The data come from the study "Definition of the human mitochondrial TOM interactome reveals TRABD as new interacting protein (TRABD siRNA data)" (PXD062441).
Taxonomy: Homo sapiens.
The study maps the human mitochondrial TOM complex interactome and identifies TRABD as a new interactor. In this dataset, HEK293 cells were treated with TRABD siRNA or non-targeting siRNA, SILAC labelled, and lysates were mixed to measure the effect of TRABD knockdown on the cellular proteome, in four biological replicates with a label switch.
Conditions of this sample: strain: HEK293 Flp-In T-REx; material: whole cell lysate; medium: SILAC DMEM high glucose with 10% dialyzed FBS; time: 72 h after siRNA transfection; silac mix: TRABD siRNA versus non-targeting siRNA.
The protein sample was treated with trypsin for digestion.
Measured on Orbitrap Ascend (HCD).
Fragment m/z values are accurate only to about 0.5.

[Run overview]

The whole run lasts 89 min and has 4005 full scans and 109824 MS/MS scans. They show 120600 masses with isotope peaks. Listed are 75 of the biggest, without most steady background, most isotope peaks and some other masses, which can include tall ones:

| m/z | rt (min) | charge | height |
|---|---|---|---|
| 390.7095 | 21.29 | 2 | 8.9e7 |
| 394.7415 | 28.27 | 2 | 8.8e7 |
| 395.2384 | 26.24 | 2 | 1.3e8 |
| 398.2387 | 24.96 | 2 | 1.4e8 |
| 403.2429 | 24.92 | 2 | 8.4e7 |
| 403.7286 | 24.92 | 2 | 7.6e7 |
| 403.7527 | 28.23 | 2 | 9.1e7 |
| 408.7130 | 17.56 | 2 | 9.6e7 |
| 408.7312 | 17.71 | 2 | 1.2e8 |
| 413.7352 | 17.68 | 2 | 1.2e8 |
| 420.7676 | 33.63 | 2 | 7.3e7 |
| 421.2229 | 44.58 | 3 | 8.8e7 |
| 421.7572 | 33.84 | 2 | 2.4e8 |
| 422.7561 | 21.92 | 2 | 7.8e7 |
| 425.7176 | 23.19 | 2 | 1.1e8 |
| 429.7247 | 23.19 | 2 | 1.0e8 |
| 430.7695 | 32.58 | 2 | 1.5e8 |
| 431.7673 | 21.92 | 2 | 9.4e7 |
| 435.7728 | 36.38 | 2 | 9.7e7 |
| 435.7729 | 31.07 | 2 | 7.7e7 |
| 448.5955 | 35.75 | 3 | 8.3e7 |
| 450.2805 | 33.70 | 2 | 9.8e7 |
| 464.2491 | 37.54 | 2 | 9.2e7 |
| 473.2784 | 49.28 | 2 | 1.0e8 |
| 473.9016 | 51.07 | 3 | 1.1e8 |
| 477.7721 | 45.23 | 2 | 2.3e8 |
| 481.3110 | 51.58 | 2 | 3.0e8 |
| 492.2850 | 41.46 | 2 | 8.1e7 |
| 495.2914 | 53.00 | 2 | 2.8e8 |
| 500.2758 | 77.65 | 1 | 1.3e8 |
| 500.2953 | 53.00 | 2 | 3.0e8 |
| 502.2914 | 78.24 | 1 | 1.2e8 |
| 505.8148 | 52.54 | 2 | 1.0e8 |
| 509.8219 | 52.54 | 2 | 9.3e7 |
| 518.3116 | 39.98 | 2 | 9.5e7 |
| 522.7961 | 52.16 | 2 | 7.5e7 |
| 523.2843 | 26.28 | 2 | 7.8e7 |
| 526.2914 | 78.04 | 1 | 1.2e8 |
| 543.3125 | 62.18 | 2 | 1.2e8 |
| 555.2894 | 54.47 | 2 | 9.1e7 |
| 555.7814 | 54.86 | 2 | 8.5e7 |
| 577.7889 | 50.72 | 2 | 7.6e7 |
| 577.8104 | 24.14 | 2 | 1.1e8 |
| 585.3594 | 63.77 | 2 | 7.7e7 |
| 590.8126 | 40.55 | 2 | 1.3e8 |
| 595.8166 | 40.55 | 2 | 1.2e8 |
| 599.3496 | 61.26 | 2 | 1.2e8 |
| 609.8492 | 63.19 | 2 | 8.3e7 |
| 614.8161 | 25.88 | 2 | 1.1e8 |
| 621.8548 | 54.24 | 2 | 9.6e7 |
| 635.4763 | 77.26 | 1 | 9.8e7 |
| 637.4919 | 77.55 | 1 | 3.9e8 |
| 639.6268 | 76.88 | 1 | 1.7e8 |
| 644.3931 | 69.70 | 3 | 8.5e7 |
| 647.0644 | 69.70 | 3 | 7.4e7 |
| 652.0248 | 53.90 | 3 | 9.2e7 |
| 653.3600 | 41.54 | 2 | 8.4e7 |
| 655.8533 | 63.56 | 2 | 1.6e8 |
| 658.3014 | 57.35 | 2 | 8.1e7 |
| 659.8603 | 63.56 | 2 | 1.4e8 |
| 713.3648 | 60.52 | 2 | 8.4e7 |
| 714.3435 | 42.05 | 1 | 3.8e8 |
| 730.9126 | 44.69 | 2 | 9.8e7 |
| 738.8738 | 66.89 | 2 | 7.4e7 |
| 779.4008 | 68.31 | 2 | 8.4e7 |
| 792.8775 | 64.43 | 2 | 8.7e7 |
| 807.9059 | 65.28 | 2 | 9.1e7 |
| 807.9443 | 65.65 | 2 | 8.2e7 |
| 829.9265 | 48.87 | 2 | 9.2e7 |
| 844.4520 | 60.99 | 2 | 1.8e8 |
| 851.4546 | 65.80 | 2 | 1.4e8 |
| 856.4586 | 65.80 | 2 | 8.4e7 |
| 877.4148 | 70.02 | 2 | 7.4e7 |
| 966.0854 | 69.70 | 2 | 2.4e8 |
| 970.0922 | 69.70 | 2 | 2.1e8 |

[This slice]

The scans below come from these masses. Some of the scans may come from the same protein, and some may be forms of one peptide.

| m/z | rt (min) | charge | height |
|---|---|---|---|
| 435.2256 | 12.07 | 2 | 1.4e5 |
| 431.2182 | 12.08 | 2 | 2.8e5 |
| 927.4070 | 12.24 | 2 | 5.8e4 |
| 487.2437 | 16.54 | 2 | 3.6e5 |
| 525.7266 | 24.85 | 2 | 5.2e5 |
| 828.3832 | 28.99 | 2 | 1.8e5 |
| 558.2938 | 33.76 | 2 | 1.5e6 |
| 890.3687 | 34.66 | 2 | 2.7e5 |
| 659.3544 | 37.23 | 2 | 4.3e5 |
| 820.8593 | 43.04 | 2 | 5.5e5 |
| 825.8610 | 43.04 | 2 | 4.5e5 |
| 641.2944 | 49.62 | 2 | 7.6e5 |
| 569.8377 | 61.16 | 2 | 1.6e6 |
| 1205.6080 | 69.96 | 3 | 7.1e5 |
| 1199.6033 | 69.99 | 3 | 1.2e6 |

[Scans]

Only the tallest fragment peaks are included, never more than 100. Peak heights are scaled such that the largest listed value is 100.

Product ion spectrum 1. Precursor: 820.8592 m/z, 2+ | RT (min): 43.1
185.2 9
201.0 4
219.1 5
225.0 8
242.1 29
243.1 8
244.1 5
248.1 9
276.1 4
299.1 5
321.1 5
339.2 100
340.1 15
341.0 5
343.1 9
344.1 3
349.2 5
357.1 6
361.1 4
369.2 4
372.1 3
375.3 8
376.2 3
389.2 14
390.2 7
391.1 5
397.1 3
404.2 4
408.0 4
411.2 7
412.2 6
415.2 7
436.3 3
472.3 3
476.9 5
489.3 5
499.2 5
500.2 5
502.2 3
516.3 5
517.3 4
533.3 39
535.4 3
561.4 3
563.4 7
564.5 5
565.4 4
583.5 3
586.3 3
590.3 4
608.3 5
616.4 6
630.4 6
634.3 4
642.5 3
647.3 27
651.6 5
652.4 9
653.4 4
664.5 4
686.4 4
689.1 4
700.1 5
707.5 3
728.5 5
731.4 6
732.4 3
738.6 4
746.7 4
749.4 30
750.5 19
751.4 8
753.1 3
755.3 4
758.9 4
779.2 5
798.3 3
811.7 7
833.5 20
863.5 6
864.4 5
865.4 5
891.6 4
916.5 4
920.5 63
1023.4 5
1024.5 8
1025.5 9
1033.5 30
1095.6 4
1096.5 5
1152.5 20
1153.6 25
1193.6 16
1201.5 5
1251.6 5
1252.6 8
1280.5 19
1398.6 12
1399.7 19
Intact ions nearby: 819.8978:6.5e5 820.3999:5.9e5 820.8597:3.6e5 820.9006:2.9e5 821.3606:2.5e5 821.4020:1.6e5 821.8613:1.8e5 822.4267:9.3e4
Suggested sequence: LSC[+57.0215]SC[+57.0215]ISWNPSSSR [firm]
Annotated peaks: 349.2 = y3 | 436.3 = y4 | 533.3 = y5 | 647.3 = y6 | 833.5 = y7 | 920.5 = y8 | 1033.5 = y9 | 1193.6 = y10 | 1280.5 = y11 | 361.1 = b3 | 608.3 = b5 | 516.3 = y5-NH3 | 630.4 = y6-NH3 | 343.1 = b3-H2O | 590.3 = b5-H2O

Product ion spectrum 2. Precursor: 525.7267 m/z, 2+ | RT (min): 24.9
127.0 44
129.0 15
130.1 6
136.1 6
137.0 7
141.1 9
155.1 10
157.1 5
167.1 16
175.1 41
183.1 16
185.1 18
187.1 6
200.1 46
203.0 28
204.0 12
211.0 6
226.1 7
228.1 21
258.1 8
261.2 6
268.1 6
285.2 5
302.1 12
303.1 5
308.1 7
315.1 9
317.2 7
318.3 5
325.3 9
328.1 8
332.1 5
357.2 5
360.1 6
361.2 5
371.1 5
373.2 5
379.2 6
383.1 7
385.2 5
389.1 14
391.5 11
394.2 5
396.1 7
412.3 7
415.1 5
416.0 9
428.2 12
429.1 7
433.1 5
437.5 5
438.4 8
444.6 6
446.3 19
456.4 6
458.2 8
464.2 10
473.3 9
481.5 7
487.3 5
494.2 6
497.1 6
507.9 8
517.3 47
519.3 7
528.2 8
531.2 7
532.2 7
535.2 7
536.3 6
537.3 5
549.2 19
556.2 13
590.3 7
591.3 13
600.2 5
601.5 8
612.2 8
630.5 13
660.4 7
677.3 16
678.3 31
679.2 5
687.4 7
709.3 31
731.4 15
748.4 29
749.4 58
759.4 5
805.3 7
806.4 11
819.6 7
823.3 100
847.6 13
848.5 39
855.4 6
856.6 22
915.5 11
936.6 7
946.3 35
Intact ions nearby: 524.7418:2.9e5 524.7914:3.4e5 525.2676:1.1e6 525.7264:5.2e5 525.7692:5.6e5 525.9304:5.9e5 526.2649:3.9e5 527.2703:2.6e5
Suggested sequence: NLNC[+57.0215]C[+57.0215]GFR[+10.0083] [firm]
Annotated peaks: 185.1 = y1 | 332.1 = y2 | 389.1 = y3 | 549.2 = y4 | 709.3 = y5 | 823.3 = y6 | 228.1 = b2 | 167.1 = y1-H2O | 315.1 = y2-NH3 | 532.2 = y4-NH3 | 805.3 = y6-H2O | 211.0 = b2-NH3 | 325.3 = b3-NH3 | 200.1 = a2

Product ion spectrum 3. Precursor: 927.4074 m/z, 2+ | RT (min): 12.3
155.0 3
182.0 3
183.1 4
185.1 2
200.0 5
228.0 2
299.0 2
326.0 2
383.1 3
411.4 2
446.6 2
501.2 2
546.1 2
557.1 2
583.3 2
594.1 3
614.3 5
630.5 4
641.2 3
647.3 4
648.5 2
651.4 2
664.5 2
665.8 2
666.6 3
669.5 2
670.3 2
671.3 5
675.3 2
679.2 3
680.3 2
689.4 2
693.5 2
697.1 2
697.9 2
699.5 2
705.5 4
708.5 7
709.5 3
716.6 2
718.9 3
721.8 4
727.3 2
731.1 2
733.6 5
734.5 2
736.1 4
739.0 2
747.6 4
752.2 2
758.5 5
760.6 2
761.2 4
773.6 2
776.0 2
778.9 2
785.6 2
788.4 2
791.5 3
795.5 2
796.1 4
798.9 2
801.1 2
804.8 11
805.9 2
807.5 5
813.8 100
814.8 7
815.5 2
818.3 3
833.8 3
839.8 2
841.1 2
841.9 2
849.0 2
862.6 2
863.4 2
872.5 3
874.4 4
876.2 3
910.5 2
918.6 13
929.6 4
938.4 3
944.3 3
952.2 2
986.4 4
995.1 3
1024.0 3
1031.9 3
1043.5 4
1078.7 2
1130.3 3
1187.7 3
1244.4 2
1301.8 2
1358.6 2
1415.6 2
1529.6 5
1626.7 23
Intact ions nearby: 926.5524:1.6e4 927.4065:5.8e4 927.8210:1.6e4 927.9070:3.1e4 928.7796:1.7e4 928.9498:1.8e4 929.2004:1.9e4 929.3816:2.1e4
Suggested sequence: QVPGGGGGGGSGGGGGSGGGGSGGGR[+10.0083] [firm]
Annotated peaks: 614.3 = y8 | 671.3 = y9 | 758.5 = y10 | 815.5 = y11 | 872.5 = y12 | 929.6 = y13 | 986.4 = y14 | 1043.5 = y15 | 1187.7 = y17 | 651.4 = y19^2 | 708.5 = y21^2 | 1529.6 = y23 | 1626.7 = y24 | 813.8 = y24^2 | 863.4 = y25^2 | 804.8 = y24-H2O^2 | 200.0 = a2 | 411.4 = a5 | 918.6 = parent-H2O^2

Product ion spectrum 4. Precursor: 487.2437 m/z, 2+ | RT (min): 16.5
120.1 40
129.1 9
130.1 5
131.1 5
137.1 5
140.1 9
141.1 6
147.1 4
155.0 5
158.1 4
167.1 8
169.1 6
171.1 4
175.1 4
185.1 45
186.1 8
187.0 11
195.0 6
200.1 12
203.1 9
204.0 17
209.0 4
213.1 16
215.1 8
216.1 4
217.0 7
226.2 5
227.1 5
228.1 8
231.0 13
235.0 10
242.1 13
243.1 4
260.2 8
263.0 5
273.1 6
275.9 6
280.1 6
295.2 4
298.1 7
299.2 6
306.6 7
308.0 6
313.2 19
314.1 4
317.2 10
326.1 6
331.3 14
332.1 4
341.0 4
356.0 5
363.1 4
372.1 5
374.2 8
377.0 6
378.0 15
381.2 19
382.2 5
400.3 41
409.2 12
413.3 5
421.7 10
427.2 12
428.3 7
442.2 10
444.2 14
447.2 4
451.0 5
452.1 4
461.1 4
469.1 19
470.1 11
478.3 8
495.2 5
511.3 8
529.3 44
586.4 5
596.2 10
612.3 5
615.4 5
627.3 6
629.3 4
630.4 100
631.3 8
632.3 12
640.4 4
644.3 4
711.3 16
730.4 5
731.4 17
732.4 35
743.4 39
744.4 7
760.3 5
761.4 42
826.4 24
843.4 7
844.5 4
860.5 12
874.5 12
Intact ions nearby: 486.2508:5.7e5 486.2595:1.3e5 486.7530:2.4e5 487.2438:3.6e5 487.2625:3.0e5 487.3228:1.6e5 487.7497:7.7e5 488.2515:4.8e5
Suggested sequence: ETITESAGR[+10.0083] [firm]
Annotated peaks: 185.1 = y1 | 242.1 = y2 | 313.2 = y3 | 400.3 = y4 | 529.3 = y5 | 630.4 = y6 | 743.4 = y7 | 231.0 = b2 | 732.4 = b7 | 167.1 = y1-H2O | 612.3 = y6-H2O | 826.4 = y8-H2O | 213.1 = b2-H2O | 326.1 = b3-H2O | 427.2 = b4-H2O | 203.1 = a2 | 478.3 = parent-H2O^2 | 631.3 = y6 13C | 744.4 = y7 13C

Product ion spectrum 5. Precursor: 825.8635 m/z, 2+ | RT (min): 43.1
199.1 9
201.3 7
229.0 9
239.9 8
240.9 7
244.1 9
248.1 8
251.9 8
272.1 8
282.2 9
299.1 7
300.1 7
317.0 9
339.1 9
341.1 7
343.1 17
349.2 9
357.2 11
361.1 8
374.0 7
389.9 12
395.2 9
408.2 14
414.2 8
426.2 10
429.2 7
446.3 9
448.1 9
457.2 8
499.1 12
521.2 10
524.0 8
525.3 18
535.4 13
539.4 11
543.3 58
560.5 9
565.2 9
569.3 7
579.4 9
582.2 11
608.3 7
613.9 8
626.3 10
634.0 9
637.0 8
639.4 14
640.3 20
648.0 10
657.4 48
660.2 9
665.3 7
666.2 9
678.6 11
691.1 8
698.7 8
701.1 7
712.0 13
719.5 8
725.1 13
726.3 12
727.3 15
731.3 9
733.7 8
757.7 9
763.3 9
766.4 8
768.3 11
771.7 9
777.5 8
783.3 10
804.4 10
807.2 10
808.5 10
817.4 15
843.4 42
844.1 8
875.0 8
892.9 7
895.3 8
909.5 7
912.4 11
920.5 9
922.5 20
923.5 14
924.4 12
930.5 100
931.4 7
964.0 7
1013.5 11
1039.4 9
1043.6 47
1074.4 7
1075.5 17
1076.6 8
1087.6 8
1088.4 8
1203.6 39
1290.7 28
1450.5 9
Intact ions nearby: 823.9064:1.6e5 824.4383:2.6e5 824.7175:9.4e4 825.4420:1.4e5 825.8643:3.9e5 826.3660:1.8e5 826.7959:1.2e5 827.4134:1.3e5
Relative to scan 1, the neutral mass is about 10.01 Da heavier. The peaks in common include that scan's b3 and b5. Moved by the same mass: that scan's y4 to 446.3, y5 to 543.3, y6 to 657.4, y7 to 843.4, y8 to 930.5.
Suggested sequence: LSC[+57.0215]SC[+57.0215]ISWNPSSSR[+10.0083] [firm]
Annotated peaks: 272.1 = y2 | 446.3 = y4 | 543.3 = y5 | 657.4 = y6 | 843.4 = y7 | 930.5 = y8 | 1043.6 = y9 | 1203.6 = y10 | 1290.7 = y11 | 1450.5 = y12 | 201.3 = b2 | 361.1 = b3 | 448.1 = b4 | 608.3 = b5 | 429.2 = y4-NH3 | 525.3 = y5-H2O | 639.4 = y6-H2O | 640.3 = y6-NH3 | 637.0 = y11-H2O^2 | 343.1 = b3-H2O | 931.4 = y8 13C

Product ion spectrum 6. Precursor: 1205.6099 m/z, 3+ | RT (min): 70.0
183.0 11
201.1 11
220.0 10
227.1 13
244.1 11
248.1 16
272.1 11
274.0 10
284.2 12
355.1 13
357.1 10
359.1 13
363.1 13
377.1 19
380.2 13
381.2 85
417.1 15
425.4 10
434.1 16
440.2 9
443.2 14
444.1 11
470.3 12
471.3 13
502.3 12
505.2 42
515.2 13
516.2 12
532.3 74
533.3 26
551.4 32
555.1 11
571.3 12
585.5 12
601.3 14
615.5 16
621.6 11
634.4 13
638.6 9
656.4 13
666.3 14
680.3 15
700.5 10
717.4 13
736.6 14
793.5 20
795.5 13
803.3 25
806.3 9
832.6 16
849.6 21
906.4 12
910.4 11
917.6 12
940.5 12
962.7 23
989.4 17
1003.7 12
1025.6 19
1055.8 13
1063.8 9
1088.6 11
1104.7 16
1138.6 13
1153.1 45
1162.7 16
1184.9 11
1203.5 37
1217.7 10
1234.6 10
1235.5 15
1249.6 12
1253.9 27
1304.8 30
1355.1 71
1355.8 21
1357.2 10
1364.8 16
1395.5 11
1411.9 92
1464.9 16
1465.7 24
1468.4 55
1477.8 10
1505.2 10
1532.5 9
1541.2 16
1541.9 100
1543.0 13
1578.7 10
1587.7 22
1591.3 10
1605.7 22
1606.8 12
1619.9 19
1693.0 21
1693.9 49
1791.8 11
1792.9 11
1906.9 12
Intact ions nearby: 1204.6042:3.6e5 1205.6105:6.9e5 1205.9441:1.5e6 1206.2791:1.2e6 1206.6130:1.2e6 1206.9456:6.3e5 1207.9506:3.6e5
Suggested sequence: C[+57.0215]SEGVFLLTTTPR[+10.0083]PVIVEPLEQLDDEDGLPEK[+8.0142] [firm]
Annotated peaks: 284.2 = y2 | 381.2 = y3 | 551.4 = y5 | 666.3 = y6 | 795.5 = y7 | 910.4 = y8 | 1025.6 = y9 | 1138.6 = y10 | 1395.5 = y12 | 1605.7 = y14 | 917.6 = y16^2 | 1203.5 = y21^2 | 1304.8 = y23^2 | 1355.1 = y24^2 | 1411.9 = y25^2 | 1468.4 = y26^2 | 1541.9 = y27^2 | 1591.3 = y28^2 | 1619.9 = y29^2 | 248.1 = b2 | 377.1 = b3 | 434.1 = b4 | 680.3 = b6 | 793.5 = b7 | 906.4 = b8 | 1249.6 = y11-NH3 | 359.1 = b3-H2O | 515.2 = b5-H2O | 1606.8 = y14 13C

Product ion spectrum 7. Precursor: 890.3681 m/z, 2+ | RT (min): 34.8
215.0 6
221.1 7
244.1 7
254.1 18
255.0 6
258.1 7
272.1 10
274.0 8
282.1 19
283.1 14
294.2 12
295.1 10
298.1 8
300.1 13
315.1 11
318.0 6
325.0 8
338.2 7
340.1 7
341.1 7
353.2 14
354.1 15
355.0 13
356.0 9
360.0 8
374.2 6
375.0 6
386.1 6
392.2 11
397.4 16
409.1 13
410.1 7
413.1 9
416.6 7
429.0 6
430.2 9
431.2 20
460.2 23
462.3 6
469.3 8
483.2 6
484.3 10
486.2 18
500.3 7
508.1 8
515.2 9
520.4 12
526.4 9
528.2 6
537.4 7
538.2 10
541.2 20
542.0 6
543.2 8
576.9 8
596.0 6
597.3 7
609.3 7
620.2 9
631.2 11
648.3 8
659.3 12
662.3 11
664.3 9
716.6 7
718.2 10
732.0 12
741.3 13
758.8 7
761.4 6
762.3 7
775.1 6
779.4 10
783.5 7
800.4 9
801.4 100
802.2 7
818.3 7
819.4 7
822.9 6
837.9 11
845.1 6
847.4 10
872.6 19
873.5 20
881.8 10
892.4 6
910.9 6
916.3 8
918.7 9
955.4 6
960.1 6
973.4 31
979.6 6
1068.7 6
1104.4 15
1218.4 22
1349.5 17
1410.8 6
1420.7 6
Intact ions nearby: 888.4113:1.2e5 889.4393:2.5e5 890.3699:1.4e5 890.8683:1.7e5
Suggested sequence: MGGGGAMNMGDPYGSGGQK[+8.0142] [firm]
Annotated peaks: 283.1 = y2 | 340.1 = y3 | 484.3 = y5 | 541.2 = y6 | 801.4 = y8 | 916.3 = y9 | 973.4 = y10 | 1104.4 = y11 | 1218.4 = y12 | 1349.5 = y13 | 1420.7 = y14 | 360.0 = b5 | 431.2 = b6 | 955.4 = y10-H2O | 413.1 = b6-H2O | 659.3 = b8-NH3 | 648.3 = a8

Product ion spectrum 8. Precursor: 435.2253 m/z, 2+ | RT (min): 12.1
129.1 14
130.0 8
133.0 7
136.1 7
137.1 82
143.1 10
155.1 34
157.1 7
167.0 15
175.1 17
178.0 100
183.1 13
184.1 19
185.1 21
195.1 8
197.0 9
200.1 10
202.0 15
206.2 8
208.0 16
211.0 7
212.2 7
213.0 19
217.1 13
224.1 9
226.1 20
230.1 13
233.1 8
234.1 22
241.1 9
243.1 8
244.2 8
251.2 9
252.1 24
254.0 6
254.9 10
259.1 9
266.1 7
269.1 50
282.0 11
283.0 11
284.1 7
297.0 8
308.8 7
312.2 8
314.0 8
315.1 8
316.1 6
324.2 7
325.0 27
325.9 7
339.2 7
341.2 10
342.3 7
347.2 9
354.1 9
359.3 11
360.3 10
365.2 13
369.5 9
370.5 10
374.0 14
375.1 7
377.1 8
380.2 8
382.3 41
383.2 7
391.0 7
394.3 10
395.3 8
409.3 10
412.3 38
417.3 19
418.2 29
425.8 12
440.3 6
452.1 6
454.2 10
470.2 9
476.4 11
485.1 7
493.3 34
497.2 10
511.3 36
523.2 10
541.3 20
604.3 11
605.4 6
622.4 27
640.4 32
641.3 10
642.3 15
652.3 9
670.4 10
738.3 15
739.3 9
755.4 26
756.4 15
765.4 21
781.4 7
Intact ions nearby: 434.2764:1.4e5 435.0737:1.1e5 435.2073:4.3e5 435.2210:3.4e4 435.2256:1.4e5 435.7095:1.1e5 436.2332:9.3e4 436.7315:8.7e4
Suggested sequence: QTEELNK[+8.0142] [firm]
Annotated peaks: 155.1 = y1 | 269.1 = y2 | 382.3 = y3 | 511.3 = y4 | 640.4 = y5 | 230.1 = b2 | 137.1 = y1-H2O | 251.2 = y2-H2O | 365.2 = y3-NH3 | 213.0 = b2-NH3 | 341.2 = b3-H2O | 470.2 = b4-H2O | 383.2 = y3 13C | 641.3 = y5 13C

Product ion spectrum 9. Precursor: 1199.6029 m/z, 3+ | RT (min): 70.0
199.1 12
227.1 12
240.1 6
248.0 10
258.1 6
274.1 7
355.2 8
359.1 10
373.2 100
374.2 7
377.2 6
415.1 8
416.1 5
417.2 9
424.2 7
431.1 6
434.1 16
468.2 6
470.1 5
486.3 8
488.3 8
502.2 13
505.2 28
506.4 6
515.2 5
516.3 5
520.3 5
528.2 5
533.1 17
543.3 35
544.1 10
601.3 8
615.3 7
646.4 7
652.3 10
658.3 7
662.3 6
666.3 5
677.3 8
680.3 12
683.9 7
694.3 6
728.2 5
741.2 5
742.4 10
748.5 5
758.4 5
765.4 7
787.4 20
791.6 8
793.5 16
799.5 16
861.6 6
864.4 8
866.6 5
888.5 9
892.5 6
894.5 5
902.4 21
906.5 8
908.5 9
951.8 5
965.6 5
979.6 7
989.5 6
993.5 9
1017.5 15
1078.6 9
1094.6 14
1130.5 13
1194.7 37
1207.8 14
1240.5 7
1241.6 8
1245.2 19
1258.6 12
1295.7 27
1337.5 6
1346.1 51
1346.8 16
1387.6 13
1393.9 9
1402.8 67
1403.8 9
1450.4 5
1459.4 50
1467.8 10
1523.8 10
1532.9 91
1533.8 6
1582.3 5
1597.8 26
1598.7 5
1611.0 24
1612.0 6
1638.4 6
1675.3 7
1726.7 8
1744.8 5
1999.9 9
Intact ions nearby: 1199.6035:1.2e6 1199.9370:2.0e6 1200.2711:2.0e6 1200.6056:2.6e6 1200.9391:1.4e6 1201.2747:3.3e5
Against scan 6, the neutral mass is about 18.02 Da lighter. Recurring here: scan 6's b2, b3, b4, b6, b7 and b8. Shifted by that mass, divided by the ion's charge: scan 6's y21^2 to 1194.7, y23^2 to 1295.7, y24^2 to 1346.1, y25^2 to 1402.8, y26^2 to 1459.4.
Suggested sequence: C[+57.0215]SEGVFLLTTTPRPVIVEPLEQLDDEDGLPEK [firm]
Annotated peaks: 373.2 = y3 | 486.3 = y4 | 543.3 = y5 | 658.3 = y6 | 787.4 = y7 | 902.4 = y8 | 1017.5 = y9 | 1130.5 = y10 | 1258.6 = y11 | 1387.6 = y12 | 694.3 = y12^2 | 1597.8 = y14 | 799.5 = y14^2 | 1726.7 = y15 | 1194.7 = y21^2 | 1245.2 = y22^2 | 1295.7 = y23^2 | 1346.1 = y24^2 | 1402.8 = y25^2 | 1459.4 = y26^2 | 1532.9 = y27^2 | 1582.3 = y28^2 | 1611.0 = y29^2 | 1675.3 = y30^2 | 248.0 = b2 | 377.2 = b3 | 434.1 = b4 | 533.1 = b5 | 680.3 = b6 | 793.5 = b7 | 906.5 = b8 | 258.1 = y2-H2O | 355.2 = y3-H2O | 468.2 = y4-H2O | 1240.5 = y11-H2O | 1241.6 = y11-NH3 | 1393.9 = y25-H2O^2 | 1450.4 = y26-H2O^2 | 1523.8 = y27-H2O^2 | 359.1 = b3-H2O | 515.2 = b5-H2O | 662.3 = b6-H2O | 888.5 = b8-H2O | 989.5 = b9-H2O | 505.2 = a5 | 652.3 = a6 | 765.4 = a7 | 374.2 = y3 13C | 544.1 = y5 13C | 1598.7 = y14 13C

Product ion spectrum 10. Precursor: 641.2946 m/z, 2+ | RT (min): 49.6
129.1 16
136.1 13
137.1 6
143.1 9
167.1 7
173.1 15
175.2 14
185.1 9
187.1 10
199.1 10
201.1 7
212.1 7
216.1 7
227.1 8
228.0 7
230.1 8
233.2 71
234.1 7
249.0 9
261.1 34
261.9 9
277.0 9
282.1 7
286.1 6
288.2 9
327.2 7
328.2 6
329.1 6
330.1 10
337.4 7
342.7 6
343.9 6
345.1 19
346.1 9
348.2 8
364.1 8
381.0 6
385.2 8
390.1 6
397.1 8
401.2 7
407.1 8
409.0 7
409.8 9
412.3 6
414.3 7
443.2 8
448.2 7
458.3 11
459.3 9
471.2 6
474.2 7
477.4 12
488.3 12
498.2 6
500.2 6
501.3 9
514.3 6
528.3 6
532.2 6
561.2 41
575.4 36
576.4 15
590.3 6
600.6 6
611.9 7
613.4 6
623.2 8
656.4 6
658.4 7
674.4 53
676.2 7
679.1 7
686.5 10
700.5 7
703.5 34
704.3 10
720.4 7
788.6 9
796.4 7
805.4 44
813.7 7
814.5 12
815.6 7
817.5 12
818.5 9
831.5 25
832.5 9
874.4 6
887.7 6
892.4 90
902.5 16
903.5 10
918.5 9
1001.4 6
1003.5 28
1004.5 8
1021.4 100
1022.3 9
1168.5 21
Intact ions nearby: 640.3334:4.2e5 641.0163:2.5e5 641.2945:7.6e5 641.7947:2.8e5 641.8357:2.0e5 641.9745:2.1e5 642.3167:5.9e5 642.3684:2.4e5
Suggested sequence: LFESMLSEC[+57.0215]R[+10.0083] [firm]
Annotated peaks: 185.1 = y1 | 345.1 = y2 | 474.2 = y3 | 561.2 = y4 | 674.4 = y5 | 805.4 = y6 | 892.4 = y7 | 1021.4 = y8 | 1168.5 = y9 | 261.1 = b2 | 477.4 = b4 | 167.1 = y1-H2O | 327.2 = y2-H2O | 874.4 = y7-H2O | 590.3 = b5-H2O | 233.2 = a2 | 1022.3 = y8 13C

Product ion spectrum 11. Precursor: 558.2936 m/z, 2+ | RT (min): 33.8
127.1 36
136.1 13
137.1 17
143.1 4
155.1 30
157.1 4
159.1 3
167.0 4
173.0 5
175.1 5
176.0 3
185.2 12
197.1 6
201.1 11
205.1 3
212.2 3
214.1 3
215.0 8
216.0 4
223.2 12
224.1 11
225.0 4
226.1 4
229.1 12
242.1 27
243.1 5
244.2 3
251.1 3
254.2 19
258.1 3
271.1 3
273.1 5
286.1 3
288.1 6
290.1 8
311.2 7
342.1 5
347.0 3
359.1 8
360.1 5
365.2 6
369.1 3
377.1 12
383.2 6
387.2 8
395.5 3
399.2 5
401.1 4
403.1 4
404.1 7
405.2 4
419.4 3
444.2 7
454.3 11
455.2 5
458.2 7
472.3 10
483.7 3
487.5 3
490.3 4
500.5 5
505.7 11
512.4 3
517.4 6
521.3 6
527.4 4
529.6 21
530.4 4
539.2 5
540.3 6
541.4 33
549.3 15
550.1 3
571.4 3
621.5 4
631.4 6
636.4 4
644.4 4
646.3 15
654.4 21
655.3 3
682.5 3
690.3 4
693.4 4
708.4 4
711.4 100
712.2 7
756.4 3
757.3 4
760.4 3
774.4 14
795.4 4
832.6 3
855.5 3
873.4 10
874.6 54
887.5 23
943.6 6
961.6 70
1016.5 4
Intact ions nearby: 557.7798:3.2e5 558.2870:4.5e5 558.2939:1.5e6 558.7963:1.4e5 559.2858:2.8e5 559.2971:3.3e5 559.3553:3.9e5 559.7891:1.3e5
Suggested sequence: GPSYGLSAEVK[+8.0142] [firm]
Annotated peaks: 254.2 = y2 | 383.2 = y3 | 454.3 = y4 | 541.4 = y5 | 654.4 = y6 | 711.4 = y7 | 874.6 = y8 | 961.6 = y9 | 242.1 = b3 | 405.2 = b4 | 365.2 = y3-H2O | 636.4 = y6-H2O | 693.4 = y7-H2O | 472.3 = y9-H2O^2 | 387.2 = b4-H2O | 444.2 = b5-H2O | 644.4 = b7-H2O | 127.1 = a2 | 214.1 = a3 | 377.1 = a4 | 137.1 = y1-H2O or b2-H2O | 155.1 = y1 or b2 | 549.3 = parent-H2O^2 | 136.1 = immonium Y | 655.3 = y6 13C

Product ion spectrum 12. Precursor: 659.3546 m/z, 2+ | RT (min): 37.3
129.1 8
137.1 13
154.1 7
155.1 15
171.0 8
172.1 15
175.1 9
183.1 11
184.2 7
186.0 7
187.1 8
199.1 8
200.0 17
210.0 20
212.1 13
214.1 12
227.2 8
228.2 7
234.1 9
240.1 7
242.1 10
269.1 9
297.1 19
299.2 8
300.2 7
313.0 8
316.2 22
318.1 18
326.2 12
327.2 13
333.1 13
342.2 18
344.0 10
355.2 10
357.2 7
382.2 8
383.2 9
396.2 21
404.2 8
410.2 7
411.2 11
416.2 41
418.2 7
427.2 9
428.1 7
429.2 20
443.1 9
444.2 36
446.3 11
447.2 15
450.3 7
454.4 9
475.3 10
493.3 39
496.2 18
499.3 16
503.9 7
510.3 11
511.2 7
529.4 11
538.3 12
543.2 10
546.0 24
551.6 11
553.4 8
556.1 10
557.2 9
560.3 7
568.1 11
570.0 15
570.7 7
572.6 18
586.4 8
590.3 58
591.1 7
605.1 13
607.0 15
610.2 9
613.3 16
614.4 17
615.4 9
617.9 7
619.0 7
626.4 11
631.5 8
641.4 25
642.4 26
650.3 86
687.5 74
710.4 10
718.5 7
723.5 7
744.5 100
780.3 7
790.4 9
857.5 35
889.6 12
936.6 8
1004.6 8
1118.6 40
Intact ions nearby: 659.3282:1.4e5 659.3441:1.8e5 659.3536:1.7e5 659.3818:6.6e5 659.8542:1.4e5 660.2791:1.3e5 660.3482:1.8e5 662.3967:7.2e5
Suggested sequence: QAGGFLGPPPPSGK[+8.0142] [firm]
Annotated peaks: 155.1 = y1 | 212.1 = y2 | 299.2 = y3 | 396.2 = y4 | 493.3 = y5 | 590.3 = y6 | 687.5 = y7 | 744.5 = y8 | 857.5 = y9 | 1004.6 = y10 | 1118.6 = y12 | 200.0 = b2 | 137.1 = y1-H2O | 475.3 = y5-H2O | 183.1 = b2-NH3 | 240.1 = b3-NH3 | 297.1 = b4-NH3 | 443.1 = b5-H2O | 444.2 = b5-NH3 | 613.3 = b7-H2O | 710.4 = b8-H2O | 172.1 = a2 | 650.3 = parent-H2O^2

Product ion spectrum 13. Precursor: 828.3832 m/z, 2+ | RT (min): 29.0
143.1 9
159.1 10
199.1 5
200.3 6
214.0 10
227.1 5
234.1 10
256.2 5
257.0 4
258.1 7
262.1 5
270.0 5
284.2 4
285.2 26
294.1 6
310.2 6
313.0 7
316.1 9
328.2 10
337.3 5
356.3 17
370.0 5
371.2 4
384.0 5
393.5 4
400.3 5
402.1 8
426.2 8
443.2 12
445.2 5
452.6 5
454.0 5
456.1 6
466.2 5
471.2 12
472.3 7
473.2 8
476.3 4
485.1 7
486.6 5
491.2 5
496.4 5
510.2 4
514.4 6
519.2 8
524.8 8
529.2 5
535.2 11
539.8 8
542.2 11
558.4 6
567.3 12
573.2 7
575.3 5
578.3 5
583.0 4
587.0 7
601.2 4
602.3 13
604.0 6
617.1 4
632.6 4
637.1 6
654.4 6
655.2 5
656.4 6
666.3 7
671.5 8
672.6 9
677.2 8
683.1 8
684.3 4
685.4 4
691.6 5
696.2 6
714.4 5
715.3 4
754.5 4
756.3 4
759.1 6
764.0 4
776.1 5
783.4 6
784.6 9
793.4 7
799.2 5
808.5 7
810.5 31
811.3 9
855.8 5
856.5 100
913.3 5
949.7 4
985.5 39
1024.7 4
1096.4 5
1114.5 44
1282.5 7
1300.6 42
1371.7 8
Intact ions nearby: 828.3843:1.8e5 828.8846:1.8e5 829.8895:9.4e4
Suggested sequence: AAAAAWEEPSSGNGTAR[+10.0083] [firm]
Annotated peaks: 256.2 = y2 | 856.5 = y9 | 985.5 = y10 | 1114.5 = y11 | 1300.6 = y12 | 1371.7 = y13 | 143.1 = b2 | 214.0 = b3 | 285.2 = b4 | 356.3 = b5 | 542.2 = b6 | 671.5 = b7 | 567.3 = y6-H2O | 328.2 = a5 | 514.4 = a6 | 159.1 = immonium W

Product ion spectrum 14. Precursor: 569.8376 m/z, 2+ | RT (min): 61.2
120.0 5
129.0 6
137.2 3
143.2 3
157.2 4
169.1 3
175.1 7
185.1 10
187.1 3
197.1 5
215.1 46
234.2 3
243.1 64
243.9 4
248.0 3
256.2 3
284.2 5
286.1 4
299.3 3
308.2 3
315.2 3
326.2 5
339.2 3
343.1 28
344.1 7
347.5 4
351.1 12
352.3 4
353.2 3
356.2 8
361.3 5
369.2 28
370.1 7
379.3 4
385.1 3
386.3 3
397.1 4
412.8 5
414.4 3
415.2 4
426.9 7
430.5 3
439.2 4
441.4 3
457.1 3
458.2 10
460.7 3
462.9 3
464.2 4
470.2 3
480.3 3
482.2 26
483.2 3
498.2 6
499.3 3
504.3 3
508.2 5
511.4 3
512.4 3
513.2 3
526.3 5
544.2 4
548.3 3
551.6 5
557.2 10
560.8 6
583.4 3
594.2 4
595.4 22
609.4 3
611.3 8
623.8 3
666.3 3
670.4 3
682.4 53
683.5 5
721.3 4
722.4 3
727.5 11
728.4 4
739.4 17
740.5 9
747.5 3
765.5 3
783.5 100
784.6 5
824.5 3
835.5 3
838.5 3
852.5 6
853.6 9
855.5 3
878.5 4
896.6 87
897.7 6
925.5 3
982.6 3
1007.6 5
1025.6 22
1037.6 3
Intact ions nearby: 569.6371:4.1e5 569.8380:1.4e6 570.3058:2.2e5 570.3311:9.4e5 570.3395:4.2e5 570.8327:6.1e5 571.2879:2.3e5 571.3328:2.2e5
Suggested sequence: IEITSLLPSR[+10.0083] [firm]
Annotated peaks: 185.1 = y1 | 369.2 = y3 | 482.2 = y4 | 595.4 = y5 | 682.4 = y6 | 783.5 = y7 | 896.6 = y8 | 1025.6 = y9 | 243.1 = b2 | 356.2 = b3 | 544.2 = b5 | 351.1 = y3-H2O | 765.5 = y7-H2O | 878.5 = y8-H2O | 1007.6 = y9-H2O | 439.2 = b4-H2O | 526.3 = b5-H2O | 215.1 = a2 | 370.1 = y3 13C | 483.2 = y4 13C | 683.5 = y6 13C | 784.6 = y7 13C | 897.7 = y8 13C

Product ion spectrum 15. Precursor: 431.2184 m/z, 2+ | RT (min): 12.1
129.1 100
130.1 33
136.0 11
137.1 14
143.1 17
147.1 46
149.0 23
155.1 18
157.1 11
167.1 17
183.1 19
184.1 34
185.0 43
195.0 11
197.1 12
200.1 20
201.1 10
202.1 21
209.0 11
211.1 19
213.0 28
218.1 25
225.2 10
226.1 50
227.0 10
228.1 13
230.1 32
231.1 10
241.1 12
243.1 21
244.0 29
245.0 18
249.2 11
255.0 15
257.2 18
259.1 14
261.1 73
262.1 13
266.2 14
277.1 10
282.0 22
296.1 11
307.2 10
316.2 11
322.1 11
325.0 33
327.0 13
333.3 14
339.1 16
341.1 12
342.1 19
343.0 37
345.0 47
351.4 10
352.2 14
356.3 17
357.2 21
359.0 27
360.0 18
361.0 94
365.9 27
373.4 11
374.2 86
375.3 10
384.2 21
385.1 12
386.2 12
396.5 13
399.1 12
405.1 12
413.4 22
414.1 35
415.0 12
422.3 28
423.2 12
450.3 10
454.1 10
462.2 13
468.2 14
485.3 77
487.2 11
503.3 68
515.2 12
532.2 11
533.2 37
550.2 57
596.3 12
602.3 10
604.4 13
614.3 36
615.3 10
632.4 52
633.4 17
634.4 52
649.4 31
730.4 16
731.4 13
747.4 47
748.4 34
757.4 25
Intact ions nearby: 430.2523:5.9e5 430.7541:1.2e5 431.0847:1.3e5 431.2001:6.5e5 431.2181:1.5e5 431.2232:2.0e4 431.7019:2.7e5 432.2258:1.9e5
Compared with scan 8, this peptide measures about 8.01 Da lighter. Recurring here: scan 8's b2. Moved by the same mass: scan 8's y1 to 147.1, y2 to 261.1, y3 to 374.2, y4 to 503.3, y5 to 632.4.
Suggested sequence: QTEELNK [good]; LNTAEDAK [speculative]
Annotated peaks, taking the likeliest candidate: 147.1 = y1 | 261.1 = y2 | 374.2 = y3 | 503.3 = y4 | 632.4 = y5 | 230.1 = b2 | 359.0 = b3 | 129.1 = y1-H2O | 357.2 = y3-NH3 | 213.0 = b2-NH3 | 341.1 = b3-H2O | 342.1 = b3-NH3 | 202.1 = a2 | 422.3 = parent-H2O^2 | 375.3 = y3 13C | 633.4 = y5 13C

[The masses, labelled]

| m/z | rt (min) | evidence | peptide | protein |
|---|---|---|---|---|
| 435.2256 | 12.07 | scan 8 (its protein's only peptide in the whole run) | QTEELNK[+8.0142] | KRT31 (or a close relative), a contaminant (rests on one peptide) |
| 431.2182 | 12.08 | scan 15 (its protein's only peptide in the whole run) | QTEELNK | KRT31 (or a close relative), a contaminant (rests on one peptide) |
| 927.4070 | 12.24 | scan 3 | QVPGGGGGGGSGGGGGSGGGGSGGGR[+10.0083] | SRP68 |
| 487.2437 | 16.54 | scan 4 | ETITESAGR[+10.0083] | TMCO1 |
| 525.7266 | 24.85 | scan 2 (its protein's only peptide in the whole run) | NLNC[+57.0215]C[+57.0215]GFR[+10.0083] | TSPAN13 (rests on one peptide) |
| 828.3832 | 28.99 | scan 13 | AAAAAWEEPSSGNGTAR[+10.0083] | RCC2 |
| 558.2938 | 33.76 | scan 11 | GPSYGLSAEVK[+8.0142] | CNN3 (or a close relative) |
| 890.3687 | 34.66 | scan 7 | MGGGGAMNMGDPYGSGGQK[+8.0142] | SFPQ |
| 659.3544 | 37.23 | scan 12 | QAGGFLGPPPPSGK[+8.0142] | TMCO1 |
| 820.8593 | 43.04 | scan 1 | LSC[+57.0215]SC[+57.0215]ISWNPSSSR | SEH1L |
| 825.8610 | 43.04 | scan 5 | LSC[+57.0215]SC[+57.0215]ISWNPSSSR[+10.0083] | SEH1L |
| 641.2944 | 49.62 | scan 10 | LFESMLSEC[+57.0215]R[+10.0083] | SRP68 |
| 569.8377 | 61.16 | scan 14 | IEITSLLPSR[+10.0083] | NUP43 |
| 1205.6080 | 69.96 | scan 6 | C[+57.0215]SEGVFLLTTTPR[+10.0083]PVIVEPLEQLDDEDGLPEK[+8.0142] | SFPQ |
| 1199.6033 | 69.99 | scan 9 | C[+57.0215]SEGVFLLTTTPRPVIVEPLEQLDDEDGLPEK | SFPQ |

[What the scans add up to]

- Scans 3 and 10: 2 peptides of Signal recognition particle subunit SRP68 (SRP68, Q9UHB9). These scans cover residues 6-31 and 336-345 of its 627 residues.
- Scans 4 and 12: 2 peptides of Calcium load-activated calcium channel (TMCO1, Q9UM00). These scans cover residues 106-114 and 224-237 of its 239 residues.
- Scans 6, 7 and 9: 2 peptides of Splicing factor, proline- and glutamine-rich (SFPQ, P23246). These scans cover residues 431-462 and 612-630 of its 707 residues.